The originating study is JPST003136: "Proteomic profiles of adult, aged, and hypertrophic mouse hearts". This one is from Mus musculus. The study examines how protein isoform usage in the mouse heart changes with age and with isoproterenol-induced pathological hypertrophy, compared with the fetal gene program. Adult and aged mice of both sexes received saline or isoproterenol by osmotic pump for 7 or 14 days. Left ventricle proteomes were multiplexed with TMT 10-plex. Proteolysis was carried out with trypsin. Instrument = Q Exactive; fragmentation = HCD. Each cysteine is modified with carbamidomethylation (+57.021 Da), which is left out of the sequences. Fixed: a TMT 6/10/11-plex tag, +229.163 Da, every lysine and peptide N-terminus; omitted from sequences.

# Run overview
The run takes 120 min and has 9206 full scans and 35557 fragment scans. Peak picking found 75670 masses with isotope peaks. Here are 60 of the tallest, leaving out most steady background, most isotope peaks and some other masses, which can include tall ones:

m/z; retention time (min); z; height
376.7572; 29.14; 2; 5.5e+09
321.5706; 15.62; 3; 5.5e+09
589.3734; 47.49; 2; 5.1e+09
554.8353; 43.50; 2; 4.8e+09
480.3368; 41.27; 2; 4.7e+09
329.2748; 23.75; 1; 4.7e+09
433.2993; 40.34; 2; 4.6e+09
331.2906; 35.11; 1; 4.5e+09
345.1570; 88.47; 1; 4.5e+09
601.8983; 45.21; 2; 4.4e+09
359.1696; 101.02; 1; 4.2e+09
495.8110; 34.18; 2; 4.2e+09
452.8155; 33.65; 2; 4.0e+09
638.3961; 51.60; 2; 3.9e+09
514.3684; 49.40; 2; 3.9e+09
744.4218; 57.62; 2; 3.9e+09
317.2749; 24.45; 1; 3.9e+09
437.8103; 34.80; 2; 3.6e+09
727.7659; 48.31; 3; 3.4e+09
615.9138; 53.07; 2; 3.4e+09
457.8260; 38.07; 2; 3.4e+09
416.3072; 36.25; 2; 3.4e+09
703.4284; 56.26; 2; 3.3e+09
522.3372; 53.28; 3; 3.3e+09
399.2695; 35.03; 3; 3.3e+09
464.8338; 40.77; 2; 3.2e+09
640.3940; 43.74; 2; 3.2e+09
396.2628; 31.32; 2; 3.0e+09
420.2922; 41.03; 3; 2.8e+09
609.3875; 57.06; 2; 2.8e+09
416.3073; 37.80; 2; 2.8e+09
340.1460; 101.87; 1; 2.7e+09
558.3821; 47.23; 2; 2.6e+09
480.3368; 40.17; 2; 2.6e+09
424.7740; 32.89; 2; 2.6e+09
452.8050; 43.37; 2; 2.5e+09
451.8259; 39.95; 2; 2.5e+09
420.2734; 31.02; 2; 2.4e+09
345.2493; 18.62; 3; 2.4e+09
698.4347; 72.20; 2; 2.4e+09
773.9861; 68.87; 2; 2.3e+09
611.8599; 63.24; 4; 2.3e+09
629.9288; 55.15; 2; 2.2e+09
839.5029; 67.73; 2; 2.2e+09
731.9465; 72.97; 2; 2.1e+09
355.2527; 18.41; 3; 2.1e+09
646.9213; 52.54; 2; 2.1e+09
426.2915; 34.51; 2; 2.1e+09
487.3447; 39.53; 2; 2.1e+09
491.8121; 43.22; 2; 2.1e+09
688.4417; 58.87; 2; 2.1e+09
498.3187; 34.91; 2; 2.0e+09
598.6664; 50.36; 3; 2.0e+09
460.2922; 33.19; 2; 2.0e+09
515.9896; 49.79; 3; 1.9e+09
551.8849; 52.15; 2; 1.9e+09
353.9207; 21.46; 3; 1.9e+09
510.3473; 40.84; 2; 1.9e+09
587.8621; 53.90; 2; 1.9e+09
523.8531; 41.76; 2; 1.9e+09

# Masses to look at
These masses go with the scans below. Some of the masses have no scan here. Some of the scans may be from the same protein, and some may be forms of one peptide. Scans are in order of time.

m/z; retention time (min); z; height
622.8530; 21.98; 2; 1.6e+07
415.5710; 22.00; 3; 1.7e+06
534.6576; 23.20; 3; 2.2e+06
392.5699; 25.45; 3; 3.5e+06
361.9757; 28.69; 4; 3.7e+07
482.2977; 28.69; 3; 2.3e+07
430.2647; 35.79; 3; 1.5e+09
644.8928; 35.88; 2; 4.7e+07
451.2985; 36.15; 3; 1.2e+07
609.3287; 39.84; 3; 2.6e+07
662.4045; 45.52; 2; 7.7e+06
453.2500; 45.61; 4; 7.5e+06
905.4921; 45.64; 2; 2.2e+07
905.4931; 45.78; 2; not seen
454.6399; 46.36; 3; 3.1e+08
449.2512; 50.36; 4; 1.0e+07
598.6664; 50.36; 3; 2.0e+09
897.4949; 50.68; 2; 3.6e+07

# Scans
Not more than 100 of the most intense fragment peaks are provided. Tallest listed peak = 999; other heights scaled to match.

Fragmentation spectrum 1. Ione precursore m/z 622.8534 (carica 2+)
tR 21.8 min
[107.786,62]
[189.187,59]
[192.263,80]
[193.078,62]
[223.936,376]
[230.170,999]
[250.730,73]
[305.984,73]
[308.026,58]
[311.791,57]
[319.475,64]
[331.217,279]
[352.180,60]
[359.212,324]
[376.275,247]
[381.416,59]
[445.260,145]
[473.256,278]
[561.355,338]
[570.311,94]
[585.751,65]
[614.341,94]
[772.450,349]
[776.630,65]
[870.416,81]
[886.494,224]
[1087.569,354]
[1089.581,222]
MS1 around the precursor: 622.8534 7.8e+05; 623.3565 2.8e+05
First choice: ENPNANK, 0.95
Protein: Myosin-6 (Myh6, Q02566)
Peak assignments: y1 at 376.275; y3 at 561.355; y5 at 772.450; y6 at 886.494; b1 at 359.212; b2 at 473.256; b3 at 570.311; a1 at 331.217; a2 at 445.260; p-NH3^2 at 614.341; tag ion at 230.170

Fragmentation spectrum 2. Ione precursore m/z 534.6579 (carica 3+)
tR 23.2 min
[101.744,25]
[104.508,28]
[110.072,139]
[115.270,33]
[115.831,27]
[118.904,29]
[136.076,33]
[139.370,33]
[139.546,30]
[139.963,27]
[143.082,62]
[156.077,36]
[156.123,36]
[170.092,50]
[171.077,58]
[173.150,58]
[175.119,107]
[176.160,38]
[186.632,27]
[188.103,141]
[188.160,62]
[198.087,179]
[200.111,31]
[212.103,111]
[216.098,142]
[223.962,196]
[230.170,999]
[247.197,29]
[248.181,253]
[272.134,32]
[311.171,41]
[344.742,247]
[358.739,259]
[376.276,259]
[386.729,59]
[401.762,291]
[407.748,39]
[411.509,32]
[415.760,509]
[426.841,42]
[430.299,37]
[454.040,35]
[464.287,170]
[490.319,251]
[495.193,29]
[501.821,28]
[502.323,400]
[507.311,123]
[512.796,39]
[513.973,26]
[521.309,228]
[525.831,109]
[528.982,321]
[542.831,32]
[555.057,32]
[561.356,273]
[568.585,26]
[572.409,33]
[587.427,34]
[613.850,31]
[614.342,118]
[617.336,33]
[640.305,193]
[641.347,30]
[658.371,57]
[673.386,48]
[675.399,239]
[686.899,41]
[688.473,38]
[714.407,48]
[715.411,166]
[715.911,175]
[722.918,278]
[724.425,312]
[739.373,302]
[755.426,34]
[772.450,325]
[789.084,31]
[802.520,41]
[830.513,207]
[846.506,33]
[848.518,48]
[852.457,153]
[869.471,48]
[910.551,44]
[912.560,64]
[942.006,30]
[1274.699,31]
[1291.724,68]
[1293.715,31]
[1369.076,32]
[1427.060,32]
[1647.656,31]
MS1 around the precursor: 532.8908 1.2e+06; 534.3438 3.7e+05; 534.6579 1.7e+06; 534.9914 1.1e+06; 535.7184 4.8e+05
Compared with scan 1, this peptide measures about 357.26 Da heavier. The peaks in common include that scan's y1, y3 and y5. Moved by the same mass: that scan's b2 to 830.513 (b3 here).
First choice: KENPNANK, 0.99
Protein: Myosin-6 (Myh6, Q02566)
Peak assignments: y1 at 376.276; y2 at 490.319; y3 at 561.356; y4 at 675.399; y5 at 772.450; y5^2 at 386.729; b1 at 587.427; b2^2 at 358.739; b3 at 830.513; b3^2 at 415.760; b4^2 at 464.287; b5^2 at 521.309; b7^2 at 613.850; y4-NH3 at 658.371; y5-NH3 at 755.426; y6-NH3 at 869.471; b5-NH3^2 at 512.796; a2 at 688.473; a3 at 802.520; p-NH3^3 at 528.982; tag ion at 230.170

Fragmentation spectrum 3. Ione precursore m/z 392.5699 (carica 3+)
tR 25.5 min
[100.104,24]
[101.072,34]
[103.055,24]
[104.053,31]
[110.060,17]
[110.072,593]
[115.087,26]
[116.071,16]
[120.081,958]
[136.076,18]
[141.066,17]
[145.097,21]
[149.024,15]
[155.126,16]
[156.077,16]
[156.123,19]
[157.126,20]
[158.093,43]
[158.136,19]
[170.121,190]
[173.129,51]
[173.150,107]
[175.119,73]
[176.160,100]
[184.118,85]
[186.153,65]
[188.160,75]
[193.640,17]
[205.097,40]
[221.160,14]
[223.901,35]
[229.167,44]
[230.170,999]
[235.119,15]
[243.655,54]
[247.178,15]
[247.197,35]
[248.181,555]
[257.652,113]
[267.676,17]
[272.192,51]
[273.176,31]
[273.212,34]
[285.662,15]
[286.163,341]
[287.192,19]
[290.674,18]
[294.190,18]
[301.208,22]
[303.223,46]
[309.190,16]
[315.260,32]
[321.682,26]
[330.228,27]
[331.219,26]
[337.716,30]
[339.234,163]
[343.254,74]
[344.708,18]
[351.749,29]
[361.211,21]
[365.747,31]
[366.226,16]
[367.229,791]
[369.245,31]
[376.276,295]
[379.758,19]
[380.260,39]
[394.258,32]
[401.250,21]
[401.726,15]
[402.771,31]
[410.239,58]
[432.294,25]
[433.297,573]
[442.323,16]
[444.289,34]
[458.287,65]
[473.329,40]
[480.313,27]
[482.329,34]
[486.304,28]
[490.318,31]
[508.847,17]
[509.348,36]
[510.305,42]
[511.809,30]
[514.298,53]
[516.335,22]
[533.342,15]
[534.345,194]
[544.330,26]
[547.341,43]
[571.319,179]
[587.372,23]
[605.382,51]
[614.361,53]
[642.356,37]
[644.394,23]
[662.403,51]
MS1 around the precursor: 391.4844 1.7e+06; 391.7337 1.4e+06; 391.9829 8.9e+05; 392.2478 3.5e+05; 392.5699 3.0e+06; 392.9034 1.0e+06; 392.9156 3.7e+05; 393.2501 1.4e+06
First choice: HFGATGK, 0.95
Protein: Myosin-6 (Myh6, Q02566) (or a close relative)
Peak assignments: y1 at 376.276; y2 at 433.297; y3 at 534.345; y3^2 at 267.676; y4 at 605.382; y5 at 662.403; b1 at 367.229; b1^2 at 184.118; b2 at 514.298; b2^2 at 257.652; b3 at 571.319; b3^2 at 286.163; b4 at 642.356; b4^2 at 321.682; y3-H2O at 516.335; y4-H2O at 587.372; y4-H2O^2 at 294.190; y5-H2O at 644.394; a1 at 339.234; a2 at 486.304; a4 at 614.361; internal FG at 205.097; H immonium at 110.072; F immonium at 120.081; tag ion at 230.170

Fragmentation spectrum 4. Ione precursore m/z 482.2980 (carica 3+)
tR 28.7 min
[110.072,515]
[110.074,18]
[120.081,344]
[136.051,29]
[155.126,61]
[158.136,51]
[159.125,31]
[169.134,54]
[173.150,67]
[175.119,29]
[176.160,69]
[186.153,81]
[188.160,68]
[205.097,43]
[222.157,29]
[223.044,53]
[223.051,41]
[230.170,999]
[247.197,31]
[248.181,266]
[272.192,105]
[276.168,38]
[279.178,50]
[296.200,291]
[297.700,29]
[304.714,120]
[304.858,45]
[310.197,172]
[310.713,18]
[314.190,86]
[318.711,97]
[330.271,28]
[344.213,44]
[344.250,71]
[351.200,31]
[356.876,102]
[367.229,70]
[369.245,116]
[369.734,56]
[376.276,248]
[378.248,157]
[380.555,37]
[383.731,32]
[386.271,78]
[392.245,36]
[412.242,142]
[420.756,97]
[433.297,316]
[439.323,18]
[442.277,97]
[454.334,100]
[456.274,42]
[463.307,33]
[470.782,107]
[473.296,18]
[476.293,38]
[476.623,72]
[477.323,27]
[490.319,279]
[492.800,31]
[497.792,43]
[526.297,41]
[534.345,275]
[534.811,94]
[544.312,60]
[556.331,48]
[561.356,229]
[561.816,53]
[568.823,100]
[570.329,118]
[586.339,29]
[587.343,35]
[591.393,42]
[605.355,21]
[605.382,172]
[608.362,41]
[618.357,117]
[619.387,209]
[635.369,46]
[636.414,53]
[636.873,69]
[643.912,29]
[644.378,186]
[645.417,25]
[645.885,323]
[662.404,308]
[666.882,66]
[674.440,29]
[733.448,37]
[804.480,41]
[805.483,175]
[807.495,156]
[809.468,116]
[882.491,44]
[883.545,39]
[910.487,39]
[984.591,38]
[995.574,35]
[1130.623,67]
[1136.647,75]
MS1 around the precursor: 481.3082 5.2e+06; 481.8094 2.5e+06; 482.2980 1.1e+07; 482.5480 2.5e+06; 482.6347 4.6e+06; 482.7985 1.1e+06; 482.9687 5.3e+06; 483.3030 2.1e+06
Compared with scan 3, the neutral mass is about 269.18 Da heavier. The peaks in common include scan 3's y1, y2, y3, y4 and y5. Moved by the same mass, divided by the ion's charge: scan 3's b1 to 636.414 (b3 here), b1^2 to 318.711 (b3^2 here), b2^2 to 392.245 (b4^2 here), b3^2 to 420.756 (b5^2 here), b4^2 to 456.274 (b6^2 here).
First choice: RIHFGATGK, 0.99
Protein: Myosin-6 (Myh6, Q02566) (or a close relative)
Peak assignments: y1 at 376.276; y2 at 433.297; y3 at 534.345; y4 at 605.382; y5 at 662.404; y6 at 809.468; b1 at 386.271; b3 at 636.414; b3^2 at 318.711; b4^2 at 392.245; b5^2 at 420.756; b6^2 at 456.274; b3-NH3 at 619.387; b3-NH3^2 at 310.197; b4-NH3^2 at 383.731; b5-NH3^2 at 412.242; b7-H2O^2 at 497.792; p-H2O^3 at 476.293; p-NH3^3 at 476.623; H immonium at 110.072; F immonium at 120.081; tag ion at 230.170

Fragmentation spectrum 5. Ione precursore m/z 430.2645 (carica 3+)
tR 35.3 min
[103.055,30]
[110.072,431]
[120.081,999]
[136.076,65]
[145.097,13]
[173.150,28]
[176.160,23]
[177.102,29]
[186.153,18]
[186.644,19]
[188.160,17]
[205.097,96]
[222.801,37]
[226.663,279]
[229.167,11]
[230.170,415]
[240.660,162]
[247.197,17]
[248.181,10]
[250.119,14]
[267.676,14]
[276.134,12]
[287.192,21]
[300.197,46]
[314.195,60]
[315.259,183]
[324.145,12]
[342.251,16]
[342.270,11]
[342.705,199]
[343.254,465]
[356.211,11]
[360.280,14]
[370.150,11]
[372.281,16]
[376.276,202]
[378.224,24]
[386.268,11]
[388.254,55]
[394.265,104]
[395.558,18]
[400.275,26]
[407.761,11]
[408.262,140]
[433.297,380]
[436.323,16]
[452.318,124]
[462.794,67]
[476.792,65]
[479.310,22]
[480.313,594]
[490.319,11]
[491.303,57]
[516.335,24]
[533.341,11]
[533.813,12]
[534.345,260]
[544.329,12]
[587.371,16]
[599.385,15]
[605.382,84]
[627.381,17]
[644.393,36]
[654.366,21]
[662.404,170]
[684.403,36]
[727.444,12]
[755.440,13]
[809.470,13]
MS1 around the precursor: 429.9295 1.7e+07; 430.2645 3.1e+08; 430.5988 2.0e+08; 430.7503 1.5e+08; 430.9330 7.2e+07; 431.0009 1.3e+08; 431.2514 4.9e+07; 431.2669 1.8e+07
Compared with scan 3, the neutral mass is about 113.08 Da heavier. Recurring here: scan 3's y1, y2, y3, y3^2, y4 and y5. Shifted by that mass, divided by the ion's charge: that scan's b1 to 480.313 (b2 here), b1^2 to 240.660 (b2^2 here), b2 to 627.381 (b3 here), b2^2 to 314.195 (b3^2 here), b3 to 684.403 (b4 here).
First choice: IHFGATGK, 0.99
Protein: Myosin-6 (Myh6, Q02566) (or a close relative)
Peak assignments: y1 at 376.276; y2 at 433.297; y3 at 534.345; y3^2 at 267.676; y4 at 605.382; y5 at 662.404; y6 at 809.470; b1 at 343.254; b2 at 480.313; b2^2 at 240.660; b3 at 627.381; b3^2 at 314.195; b4 at 684.403; b4^2 at 342.705; b5 at 755.440; b5^2 at 378.224; y3-H2O at 516.335; y4-H2O at 587.371; y5-H2O at 644.393; a1 at 315.259; a2 at 452.318; a3 at 599.385; a5 at 727.444; internal FG-CO at 177.102; internal FG at 205.097; internal FGA at 276.134; H immonium at 110.072; F immonium at 120.081; tag ion at 230.170

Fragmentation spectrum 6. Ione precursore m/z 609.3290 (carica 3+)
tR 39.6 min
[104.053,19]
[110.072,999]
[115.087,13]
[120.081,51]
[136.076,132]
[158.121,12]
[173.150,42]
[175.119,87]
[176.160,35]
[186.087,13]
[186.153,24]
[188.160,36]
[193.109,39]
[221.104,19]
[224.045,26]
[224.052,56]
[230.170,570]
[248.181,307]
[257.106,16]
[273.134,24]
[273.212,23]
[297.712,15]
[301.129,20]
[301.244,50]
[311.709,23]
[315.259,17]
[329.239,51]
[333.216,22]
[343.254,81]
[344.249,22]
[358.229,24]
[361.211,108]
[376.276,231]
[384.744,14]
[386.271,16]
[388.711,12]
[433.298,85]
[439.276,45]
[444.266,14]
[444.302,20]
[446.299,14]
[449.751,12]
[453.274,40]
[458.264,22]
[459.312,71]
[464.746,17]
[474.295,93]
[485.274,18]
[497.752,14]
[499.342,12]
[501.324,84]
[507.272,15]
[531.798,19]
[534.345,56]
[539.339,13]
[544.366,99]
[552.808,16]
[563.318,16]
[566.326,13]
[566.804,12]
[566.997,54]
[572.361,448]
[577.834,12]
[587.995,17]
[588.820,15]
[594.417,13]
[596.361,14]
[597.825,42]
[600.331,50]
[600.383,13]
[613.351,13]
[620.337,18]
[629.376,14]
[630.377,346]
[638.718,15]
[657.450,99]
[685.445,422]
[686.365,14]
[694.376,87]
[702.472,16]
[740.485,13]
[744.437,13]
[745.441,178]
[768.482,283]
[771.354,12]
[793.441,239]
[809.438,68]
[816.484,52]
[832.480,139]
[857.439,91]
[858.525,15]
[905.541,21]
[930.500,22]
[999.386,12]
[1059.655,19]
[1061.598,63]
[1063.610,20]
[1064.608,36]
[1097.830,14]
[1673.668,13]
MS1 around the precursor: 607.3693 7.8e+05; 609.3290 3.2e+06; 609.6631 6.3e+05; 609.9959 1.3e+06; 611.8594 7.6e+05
First choice: LTGAIM[Oxidation]HYGNM[Oxidation]K, 0.99
Protein: Myosin-6 (Myh6, Q02566)
Peak assignments: y1 at 376.276; y4 at 694.376; y5 at 857.439; y6^2 at 497.752; b1 at 343.254; b2 at 444.302; b3 at 501.324; b4 at 572.361; b5 at 685.445; b6 at 832.480; b7^2 at 485.274; b8^2 at 566.804; y2-CH4SO at 459.312; y4-CH4SO at 630.377; y5-CH4SO at 793.441; y6-CH4SO at 930.500; b6-CH4SO at 768.482; b7-CH4SO at 905.541; a1 at 315.259; a4 at 544.366; a5 at 657.450; p-CH4SO^3 at 587.995; M immonium at 104.053; H immonium at 110.072; Y immonium at 136.076; tag ion at 230.170

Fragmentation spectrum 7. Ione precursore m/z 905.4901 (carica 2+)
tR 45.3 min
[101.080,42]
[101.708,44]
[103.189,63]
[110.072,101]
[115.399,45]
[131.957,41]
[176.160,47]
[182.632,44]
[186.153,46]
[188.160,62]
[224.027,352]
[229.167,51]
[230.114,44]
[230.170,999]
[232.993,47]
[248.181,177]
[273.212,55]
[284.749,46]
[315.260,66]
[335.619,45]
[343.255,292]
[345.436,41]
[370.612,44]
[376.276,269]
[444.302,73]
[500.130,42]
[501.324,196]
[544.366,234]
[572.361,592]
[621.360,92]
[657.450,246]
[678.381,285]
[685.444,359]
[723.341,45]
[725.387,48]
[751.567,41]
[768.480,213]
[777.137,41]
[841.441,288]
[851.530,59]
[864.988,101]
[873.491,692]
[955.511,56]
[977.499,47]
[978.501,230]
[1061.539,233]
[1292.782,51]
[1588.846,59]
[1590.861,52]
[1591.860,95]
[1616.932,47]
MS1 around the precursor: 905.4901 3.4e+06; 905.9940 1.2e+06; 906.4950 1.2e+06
Relative to scan 6, this peptide measures about 16.00 Da lighter. Recurring here: scan 6's b1, b2, b3, b4, b5 and y1. Shifted by that mass: that scan's y4 to 678.381, y5 to 841.441.
First choice: LTGAIM[Oxidation]HYGNMK, 0.99
Protein: Myosin-6 (Myh6, Q02566)
Peak assignments: y1 at 376.276; y3 at 621.360; y4 at 678.381; y5 at 841.441; y6 at 978.501; b1 at 343.255; b2 at 444.302; b3 at 501.324; b4 at 572.361; b5 at 685.444; y7-CH4SO at 1061.539; b6-CH4SO at 768.480; a1 at 315.260; a4 at 544.366; a5 at 657.450; p-CH4SO^2 at 873.491; internal TGA at 230.114; H immonium at 110.072; tag ion at 230.170

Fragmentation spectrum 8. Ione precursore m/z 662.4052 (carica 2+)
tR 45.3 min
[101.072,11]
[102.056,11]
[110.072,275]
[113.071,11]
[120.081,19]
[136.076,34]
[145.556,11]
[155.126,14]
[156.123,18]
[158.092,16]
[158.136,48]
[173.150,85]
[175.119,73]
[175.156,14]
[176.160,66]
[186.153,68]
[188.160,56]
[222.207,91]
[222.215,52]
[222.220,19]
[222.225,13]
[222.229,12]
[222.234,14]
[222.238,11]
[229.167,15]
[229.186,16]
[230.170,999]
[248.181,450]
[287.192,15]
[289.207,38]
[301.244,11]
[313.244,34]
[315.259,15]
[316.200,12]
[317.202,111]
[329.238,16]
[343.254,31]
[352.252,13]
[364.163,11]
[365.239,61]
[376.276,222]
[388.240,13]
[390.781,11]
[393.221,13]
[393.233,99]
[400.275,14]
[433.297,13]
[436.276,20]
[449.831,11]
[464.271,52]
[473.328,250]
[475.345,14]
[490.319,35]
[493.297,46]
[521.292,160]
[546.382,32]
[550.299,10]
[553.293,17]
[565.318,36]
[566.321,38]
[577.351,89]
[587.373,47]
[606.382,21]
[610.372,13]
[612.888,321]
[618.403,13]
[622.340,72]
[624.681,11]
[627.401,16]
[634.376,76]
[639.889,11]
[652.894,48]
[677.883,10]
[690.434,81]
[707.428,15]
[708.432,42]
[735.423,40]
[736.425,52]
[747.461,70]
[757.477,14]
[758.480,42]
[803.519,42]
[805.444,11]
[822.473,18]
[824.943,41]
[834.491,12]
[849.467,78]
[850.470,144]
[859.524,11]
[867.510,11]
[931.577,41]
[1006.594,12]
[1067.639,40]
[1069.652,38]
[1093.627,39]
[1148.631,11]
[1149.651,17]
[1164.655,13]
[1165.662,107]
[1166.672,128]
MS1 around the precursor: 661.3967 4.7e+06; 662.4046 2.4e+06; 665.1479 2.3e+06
First choice: YQILSNK, 0.98
Protein: Myosin-6 (Myh6, Q02566) (or a close relative)
Peak assignments: y1 at 376.276; y2 at 490.319; y3 at 577.351; y4 at 690.434; y5 at 803.519; y6 at 931.577; b1 at 393.233; b2 at 521.292; b3 at 634.376; b4 at 747.461; b5 at 834.491; a1 at 365.239; a2 at 493.297; a3 at 606.382; Q immonium at 101.072; Y immonium at 136.076; tag ion at 230.170

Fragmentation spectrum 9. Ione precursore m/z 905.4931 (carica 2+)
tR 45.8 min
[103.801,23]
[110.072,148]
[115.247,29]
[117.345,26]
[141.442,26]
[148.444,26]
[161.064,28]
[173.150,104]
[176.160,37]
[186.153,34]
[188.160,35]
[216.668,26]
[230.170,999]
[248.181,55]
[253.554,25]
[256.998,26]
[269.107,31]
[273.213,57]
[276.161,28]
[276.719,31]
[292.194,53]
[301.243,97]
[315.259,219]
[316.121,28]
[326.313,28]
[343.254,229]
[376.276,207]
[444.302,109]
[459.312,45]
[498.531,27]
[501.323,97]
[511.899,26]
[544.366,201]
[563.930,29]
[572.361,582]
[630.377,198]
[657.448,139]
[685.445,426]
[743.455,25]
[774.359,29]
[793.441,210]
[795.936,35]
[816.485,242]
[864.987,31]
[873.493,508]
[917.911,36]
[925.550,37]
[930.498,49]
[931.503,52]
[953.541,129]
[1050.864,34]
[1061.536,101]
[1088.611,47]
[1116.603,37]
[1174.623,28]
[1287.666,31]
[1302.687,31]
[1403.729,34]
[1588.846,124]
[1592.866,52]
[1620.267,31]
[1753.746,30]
Same precursor as scan 7. A modification may sit on another residue here, which would move the fragments between the two sites. Recurring here: that scan's b1, b2, b3, b4, b5 and y1.
First choice: LTGAIMHYGNM[Oxidation]K, 0.99
Protein: Myosin-6 (Myh6, Q02566)
Peak assignments: y1 at 376.276; b1 at 343.254; b2 at 444.302; b3 at 501.323; b4 at 572.361; b5 at 685.445; b6 at 816.485; b7 at 953.541; b8 at 1116.603; b10 at 1287.666; y2-CH4SO at 459.312; y4-CH4SO at 630.377; y5-CH4SO at 793.441; y6-CH4SO at 930.498; y7-CH4SO at 1061.536; y8-CH4SO at 1174.623; y10-CH4SO at 1302.687; y11-CH4SO at 1403.729; a1 at 315.259; a4 at 544.366; a5 at 657.448; a7 at 925.550; a8 at 1088.611; p-CH4SO^2 at 873.493; H immonium at 110.072; tag ion at 230.170; y6-CH4SO+i at 931.503

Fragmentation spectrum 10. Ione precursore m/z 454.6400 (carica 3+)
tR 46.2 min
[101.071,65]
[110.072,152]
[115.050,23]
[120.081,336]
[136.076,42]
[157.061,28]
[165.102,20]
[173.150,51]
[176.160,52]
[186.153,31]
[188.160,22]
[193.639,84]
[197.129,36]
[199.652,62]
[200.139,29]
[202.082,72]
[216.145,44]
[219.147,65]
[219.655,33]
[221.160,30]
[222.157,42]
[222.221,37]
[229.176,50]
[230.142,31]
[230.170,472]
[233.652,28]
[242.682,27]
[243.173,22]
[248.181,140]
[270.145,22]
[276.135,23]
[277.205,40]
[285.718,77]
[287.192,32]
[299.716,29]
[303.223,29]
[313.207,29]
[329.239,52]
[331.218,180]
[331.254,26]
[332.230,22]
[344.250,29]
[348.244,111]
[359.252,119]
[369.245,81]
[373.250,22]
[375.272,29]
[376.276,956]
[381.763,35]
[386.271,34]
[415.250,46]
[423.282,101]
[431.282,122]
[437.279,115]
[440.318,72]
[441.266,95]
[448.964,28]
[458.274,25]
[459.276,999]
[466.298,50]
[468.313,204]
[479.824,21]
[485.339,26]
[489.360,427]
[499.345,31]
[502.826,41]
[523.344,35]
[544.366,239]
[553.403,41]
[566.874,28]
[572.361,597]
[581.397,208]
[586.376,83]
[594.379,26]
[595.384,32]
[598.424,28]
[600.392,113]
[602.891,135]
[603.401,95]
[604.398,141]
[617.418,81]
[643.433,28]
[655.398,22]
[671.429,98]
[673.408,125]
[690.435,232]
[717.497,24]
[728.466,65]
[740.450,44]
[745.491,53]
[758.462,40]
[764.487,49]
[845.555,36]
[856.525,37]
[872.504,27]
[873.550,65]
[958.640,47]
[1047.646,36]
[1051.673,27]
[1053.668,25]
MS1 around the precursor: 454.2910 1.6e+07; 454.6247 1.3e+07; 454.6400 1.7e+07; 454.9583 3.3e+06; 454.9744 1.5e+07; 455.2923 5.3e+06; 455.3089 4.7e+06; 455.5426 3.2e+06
First choice: RVIFQLK, 0.99
Protein: Myosin-6 (Myh6, Q02566) (or a close relative)
Peak assignments: y1 at 376.276; y2 at 489.360; y3 at 617.418; y4 at 764.487; b1 at 386.271; b1^2 at 193.639; b2 at 485.339; b2^2 at 243.173; b3 at 598.424; b3^2 at 299.716; b4 at 745.491; b4^2 at 373.250; b5 at 873.550; b5^2 at 437.279; y1-NH3 at 359.252; y3-NH3 at 600.392; b2-NH3 at 468.313; b3-NH3 at 581.397; b4-NH3 at 728.466; b5-NH3 at 856.525; a4 at 717.497; a5 at 845.555; p-NH3^3 at 448.964; Q immonium at 101.071; F immonium at 120.081; tag ion at 230.170

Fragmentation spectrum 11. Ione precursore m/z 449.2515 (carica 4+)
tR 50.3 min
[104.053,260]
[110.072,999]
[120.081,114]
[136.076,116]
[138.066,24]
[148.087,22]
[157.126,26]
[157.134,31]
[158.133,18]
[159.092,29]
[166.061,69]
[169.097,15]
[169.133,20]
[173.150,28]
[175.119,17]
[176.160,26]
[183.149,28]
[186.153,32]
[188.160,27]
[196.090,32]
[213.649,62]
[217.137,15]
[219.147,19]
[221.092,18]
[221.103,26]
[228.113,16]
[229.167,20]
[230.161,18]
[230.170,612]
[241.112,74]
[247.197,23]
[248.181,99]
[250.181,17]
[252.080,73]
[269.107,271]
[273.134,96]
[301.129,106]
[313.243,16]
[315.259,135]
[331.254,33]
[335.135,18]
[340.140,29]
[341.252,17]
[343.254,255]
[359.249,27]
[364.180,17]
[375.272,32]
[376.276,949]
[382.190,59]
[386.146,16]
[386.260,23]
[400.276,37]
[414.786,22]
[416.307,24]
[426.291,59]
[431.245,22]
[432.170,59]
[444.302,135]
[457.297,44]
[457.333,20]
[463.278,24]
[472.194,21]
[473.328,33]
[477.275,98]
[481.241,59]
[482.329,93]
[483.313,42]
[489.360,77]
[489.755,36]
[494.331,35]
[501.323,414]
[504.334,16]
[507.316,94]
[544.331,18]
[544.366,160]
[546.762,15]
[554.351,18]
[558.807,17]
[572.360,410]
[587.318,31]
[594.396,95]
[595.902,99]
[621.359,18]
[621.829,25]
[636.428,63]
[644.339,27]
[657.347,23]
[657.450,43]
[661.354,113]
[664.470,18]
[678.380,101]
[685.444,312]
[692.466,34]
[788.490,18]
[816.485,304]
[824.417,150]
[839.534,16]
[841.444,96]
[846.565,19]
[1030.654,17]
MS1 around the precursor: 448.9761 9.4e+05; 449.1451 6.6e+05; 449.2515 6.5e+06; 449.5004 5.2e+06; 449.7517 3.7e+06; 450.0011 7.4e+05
Relative to scan 7, the neutral mass is about 15.99 Da lighter. Recurring here: that scan's b2, b3, b4, b5, y1, y3, y4 and y5.
First choice: LTGAIMHYGNMK, 0.99
Protein: Myosin-6 (Myh6, Q02566)
Peak assignments: y1 at 376.276; y2 at 507.316; y3 at 621.359; y4 at 678.380; y5 at 841.444; y6^2 at 489.755; b1 at 343.254; b2 at 444.302; b3 at 501.323; b4 at 572.360; b5 at 685.444; b6 at 816.485; b7^2 at 477.275; b8^2 at 558.807; b9^2 at 587.318; b10^2 at 644.339; y1-NH3 at 359.249; y4-NH3 at 661.354; y5-NH3 at 824.417; y6-NH3^2 at 481.241; y7-NH3^2 at 546.762; b2-H2O at 426.291; b3-H2O at 483.313; b4-H2O at 554.351; a1 at 315.259; a2 at 416.307; a3 at 473.328; a4 at 544.366; a5 at 657.450; a6 at 788.490; internal YG at 221.092; internal MH-CO at 241.112; internal MH at 269.107; internal HY-CO at 273.134; internal HY at 301.129; internal YGN at 335.135; internal IMH at 382.190; internal MHY at 432.170; internal HYGN at 472.194; M immonium at 104.053; H immonium at 110.072; Y immonium at 136.076; tag ion at 230.170

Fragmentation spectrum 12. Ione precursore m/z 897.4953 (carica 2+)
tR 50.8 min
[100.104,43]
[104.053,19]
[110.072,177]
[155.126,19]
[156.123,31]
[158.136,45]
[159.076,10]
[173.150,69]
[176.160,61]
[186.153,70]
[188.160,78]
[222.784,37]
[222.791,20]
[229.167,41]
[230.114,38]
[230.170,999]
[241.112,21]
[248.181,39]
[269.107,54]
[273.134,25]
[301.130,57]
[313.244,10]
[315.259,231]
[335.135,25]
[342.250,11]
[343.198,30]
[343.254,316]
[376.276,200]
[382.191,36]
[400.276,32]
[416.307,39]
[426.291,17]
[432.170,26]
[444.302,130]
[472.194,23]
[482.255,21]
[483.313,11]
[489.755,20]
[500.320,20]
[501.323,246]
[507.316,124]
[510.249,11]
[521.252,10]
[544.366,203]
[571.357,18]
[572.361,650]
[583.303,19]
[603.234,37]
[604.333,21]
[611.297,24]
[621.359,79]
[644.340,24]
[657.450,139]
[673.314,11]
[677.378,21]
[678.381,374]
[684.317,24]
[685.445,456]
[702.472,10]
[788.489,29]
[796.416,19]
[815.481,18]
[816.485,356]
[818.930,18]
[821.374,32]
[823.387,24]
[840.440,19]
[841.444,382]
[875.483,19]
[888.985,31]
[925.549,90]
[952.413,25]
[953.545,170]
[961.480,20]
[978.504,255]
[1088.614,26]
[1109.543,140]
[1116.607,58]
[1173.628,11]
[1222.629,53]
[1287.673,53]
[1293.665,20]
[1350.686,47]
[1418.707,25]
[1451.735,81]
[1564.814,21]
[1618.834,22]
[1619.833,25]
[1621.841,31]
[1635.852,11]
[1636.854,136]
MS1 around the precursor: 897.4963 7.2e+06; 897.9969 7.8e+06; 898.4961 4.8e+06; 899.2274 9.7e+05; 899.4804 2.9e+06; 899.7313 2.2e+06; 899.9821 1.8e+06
The same neutral mass as scan 11, in a different charge state and at about the same time. Recurring here: that scan's b6, b10^2, y1, y2, y3, y4, y5 and y6^2.
First choice: LTGAIMHYGNMK, 0.99
Protein: Myosin-6 (Myh6, Q02566)
Peak assignments: y1 at 376.276; y2 at 507.316; y3 at 621.359; y4 at 678.381; y5 at 841.444; y6 at 978.504; y6^2 at 489.755; y7 at 1109.543; y8 at 1222.629; y9 at 1293.665; y10 at 1350.686; y11 at 1451.735; b1 at 343.254; b2 at 444.302; b3 at 501.323; b4 at 572.361; b5 at 685.445; b6 at 816.485; b7 at 953.545; b8 at 1116.607; b9 at 1173.628; b10 at 1287.673; b10^2 at 644.340; b11 at 1418.707; y3-NH3 at 604.333; y6-NH3 at 961.480; b2-H2O at 426.291; b3-H2O at 483.313; a1 at 315.259; a2 at 416.307; a4 at 544.366; a5 at 657.450; a6 at 788.489; a7 at 925.549; a8 at 1088.614; p-NH3^2 at 888.985; internal TG at 159.076; internal TGA at 230.114; internal MH-CO at 241.112; internal MH at 269.107; internal HY-CO at 273.134; internal HY at 301.130; internal YGN at 335.135; internal TGAI at 343.198; internal IMH at 382.191; internal MHY at 432.170; internal HYGN at 472.194; M immonium at 104.053; H immonium at 110.072; tag ion at 230.170

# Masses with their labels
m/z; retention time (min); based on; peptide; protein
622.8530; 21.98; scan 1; ENPNANK; Myh6
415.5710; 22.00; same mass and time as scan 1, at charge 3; ENPNANK; Myh6
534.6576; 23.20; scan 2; KENPNANK; Myh6
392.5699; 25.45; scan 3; HFGATGK; Myh6 (or a close relative)
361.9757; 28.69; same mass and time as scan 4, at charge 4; RIHFGATGK; Myh6 (or a close relative)
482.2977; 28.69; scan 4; RIHFGATGK; Myh6 (or a close relative)
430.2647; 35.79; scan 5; IHFGATGK; Myh6 (or a close relative)
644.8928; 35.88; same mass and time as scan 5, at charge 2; IHFGATGK; Myh6 (or a close relative)
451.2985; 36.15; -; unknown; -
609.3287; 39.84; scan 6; LTGAIM[Oxidation]HYGNM[Oxidation]K; Myh6
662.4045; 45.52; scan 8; YQILSNK; Myh6 (or a close relative)
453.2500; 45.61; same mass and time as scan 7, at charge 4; LTGAIM[Oxidation]HYGNMK; Myh6
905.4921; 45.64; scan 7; LTGAIM[Oxidation]HYGNMK; Myh6
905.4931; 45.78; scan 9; LTGAIMHYGNM[Oxidation]K; Myh6
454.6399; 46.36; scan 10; RVIFQLK; Myh6 (or a close relative)
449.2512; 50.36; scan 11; LTGAIMHYGNMK; Myh6
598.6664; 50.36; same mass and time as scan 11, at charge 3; LTGAIMHYGNMK; Myh6
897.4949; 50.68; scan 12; LTGAIMHYGNMK; Myh6

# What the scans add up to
- Scans 1, 2, 3, 4, 5, 6, 7, 8, 9, 10, 11 and 12: 8 peptides of Myosin-6 (Myh6, Q02566). These scans cover residues 207-214, 250-258, 273-279, 288-294 and 353-364 of its 1938 residues. 5 of the peptides could also come from a close relative.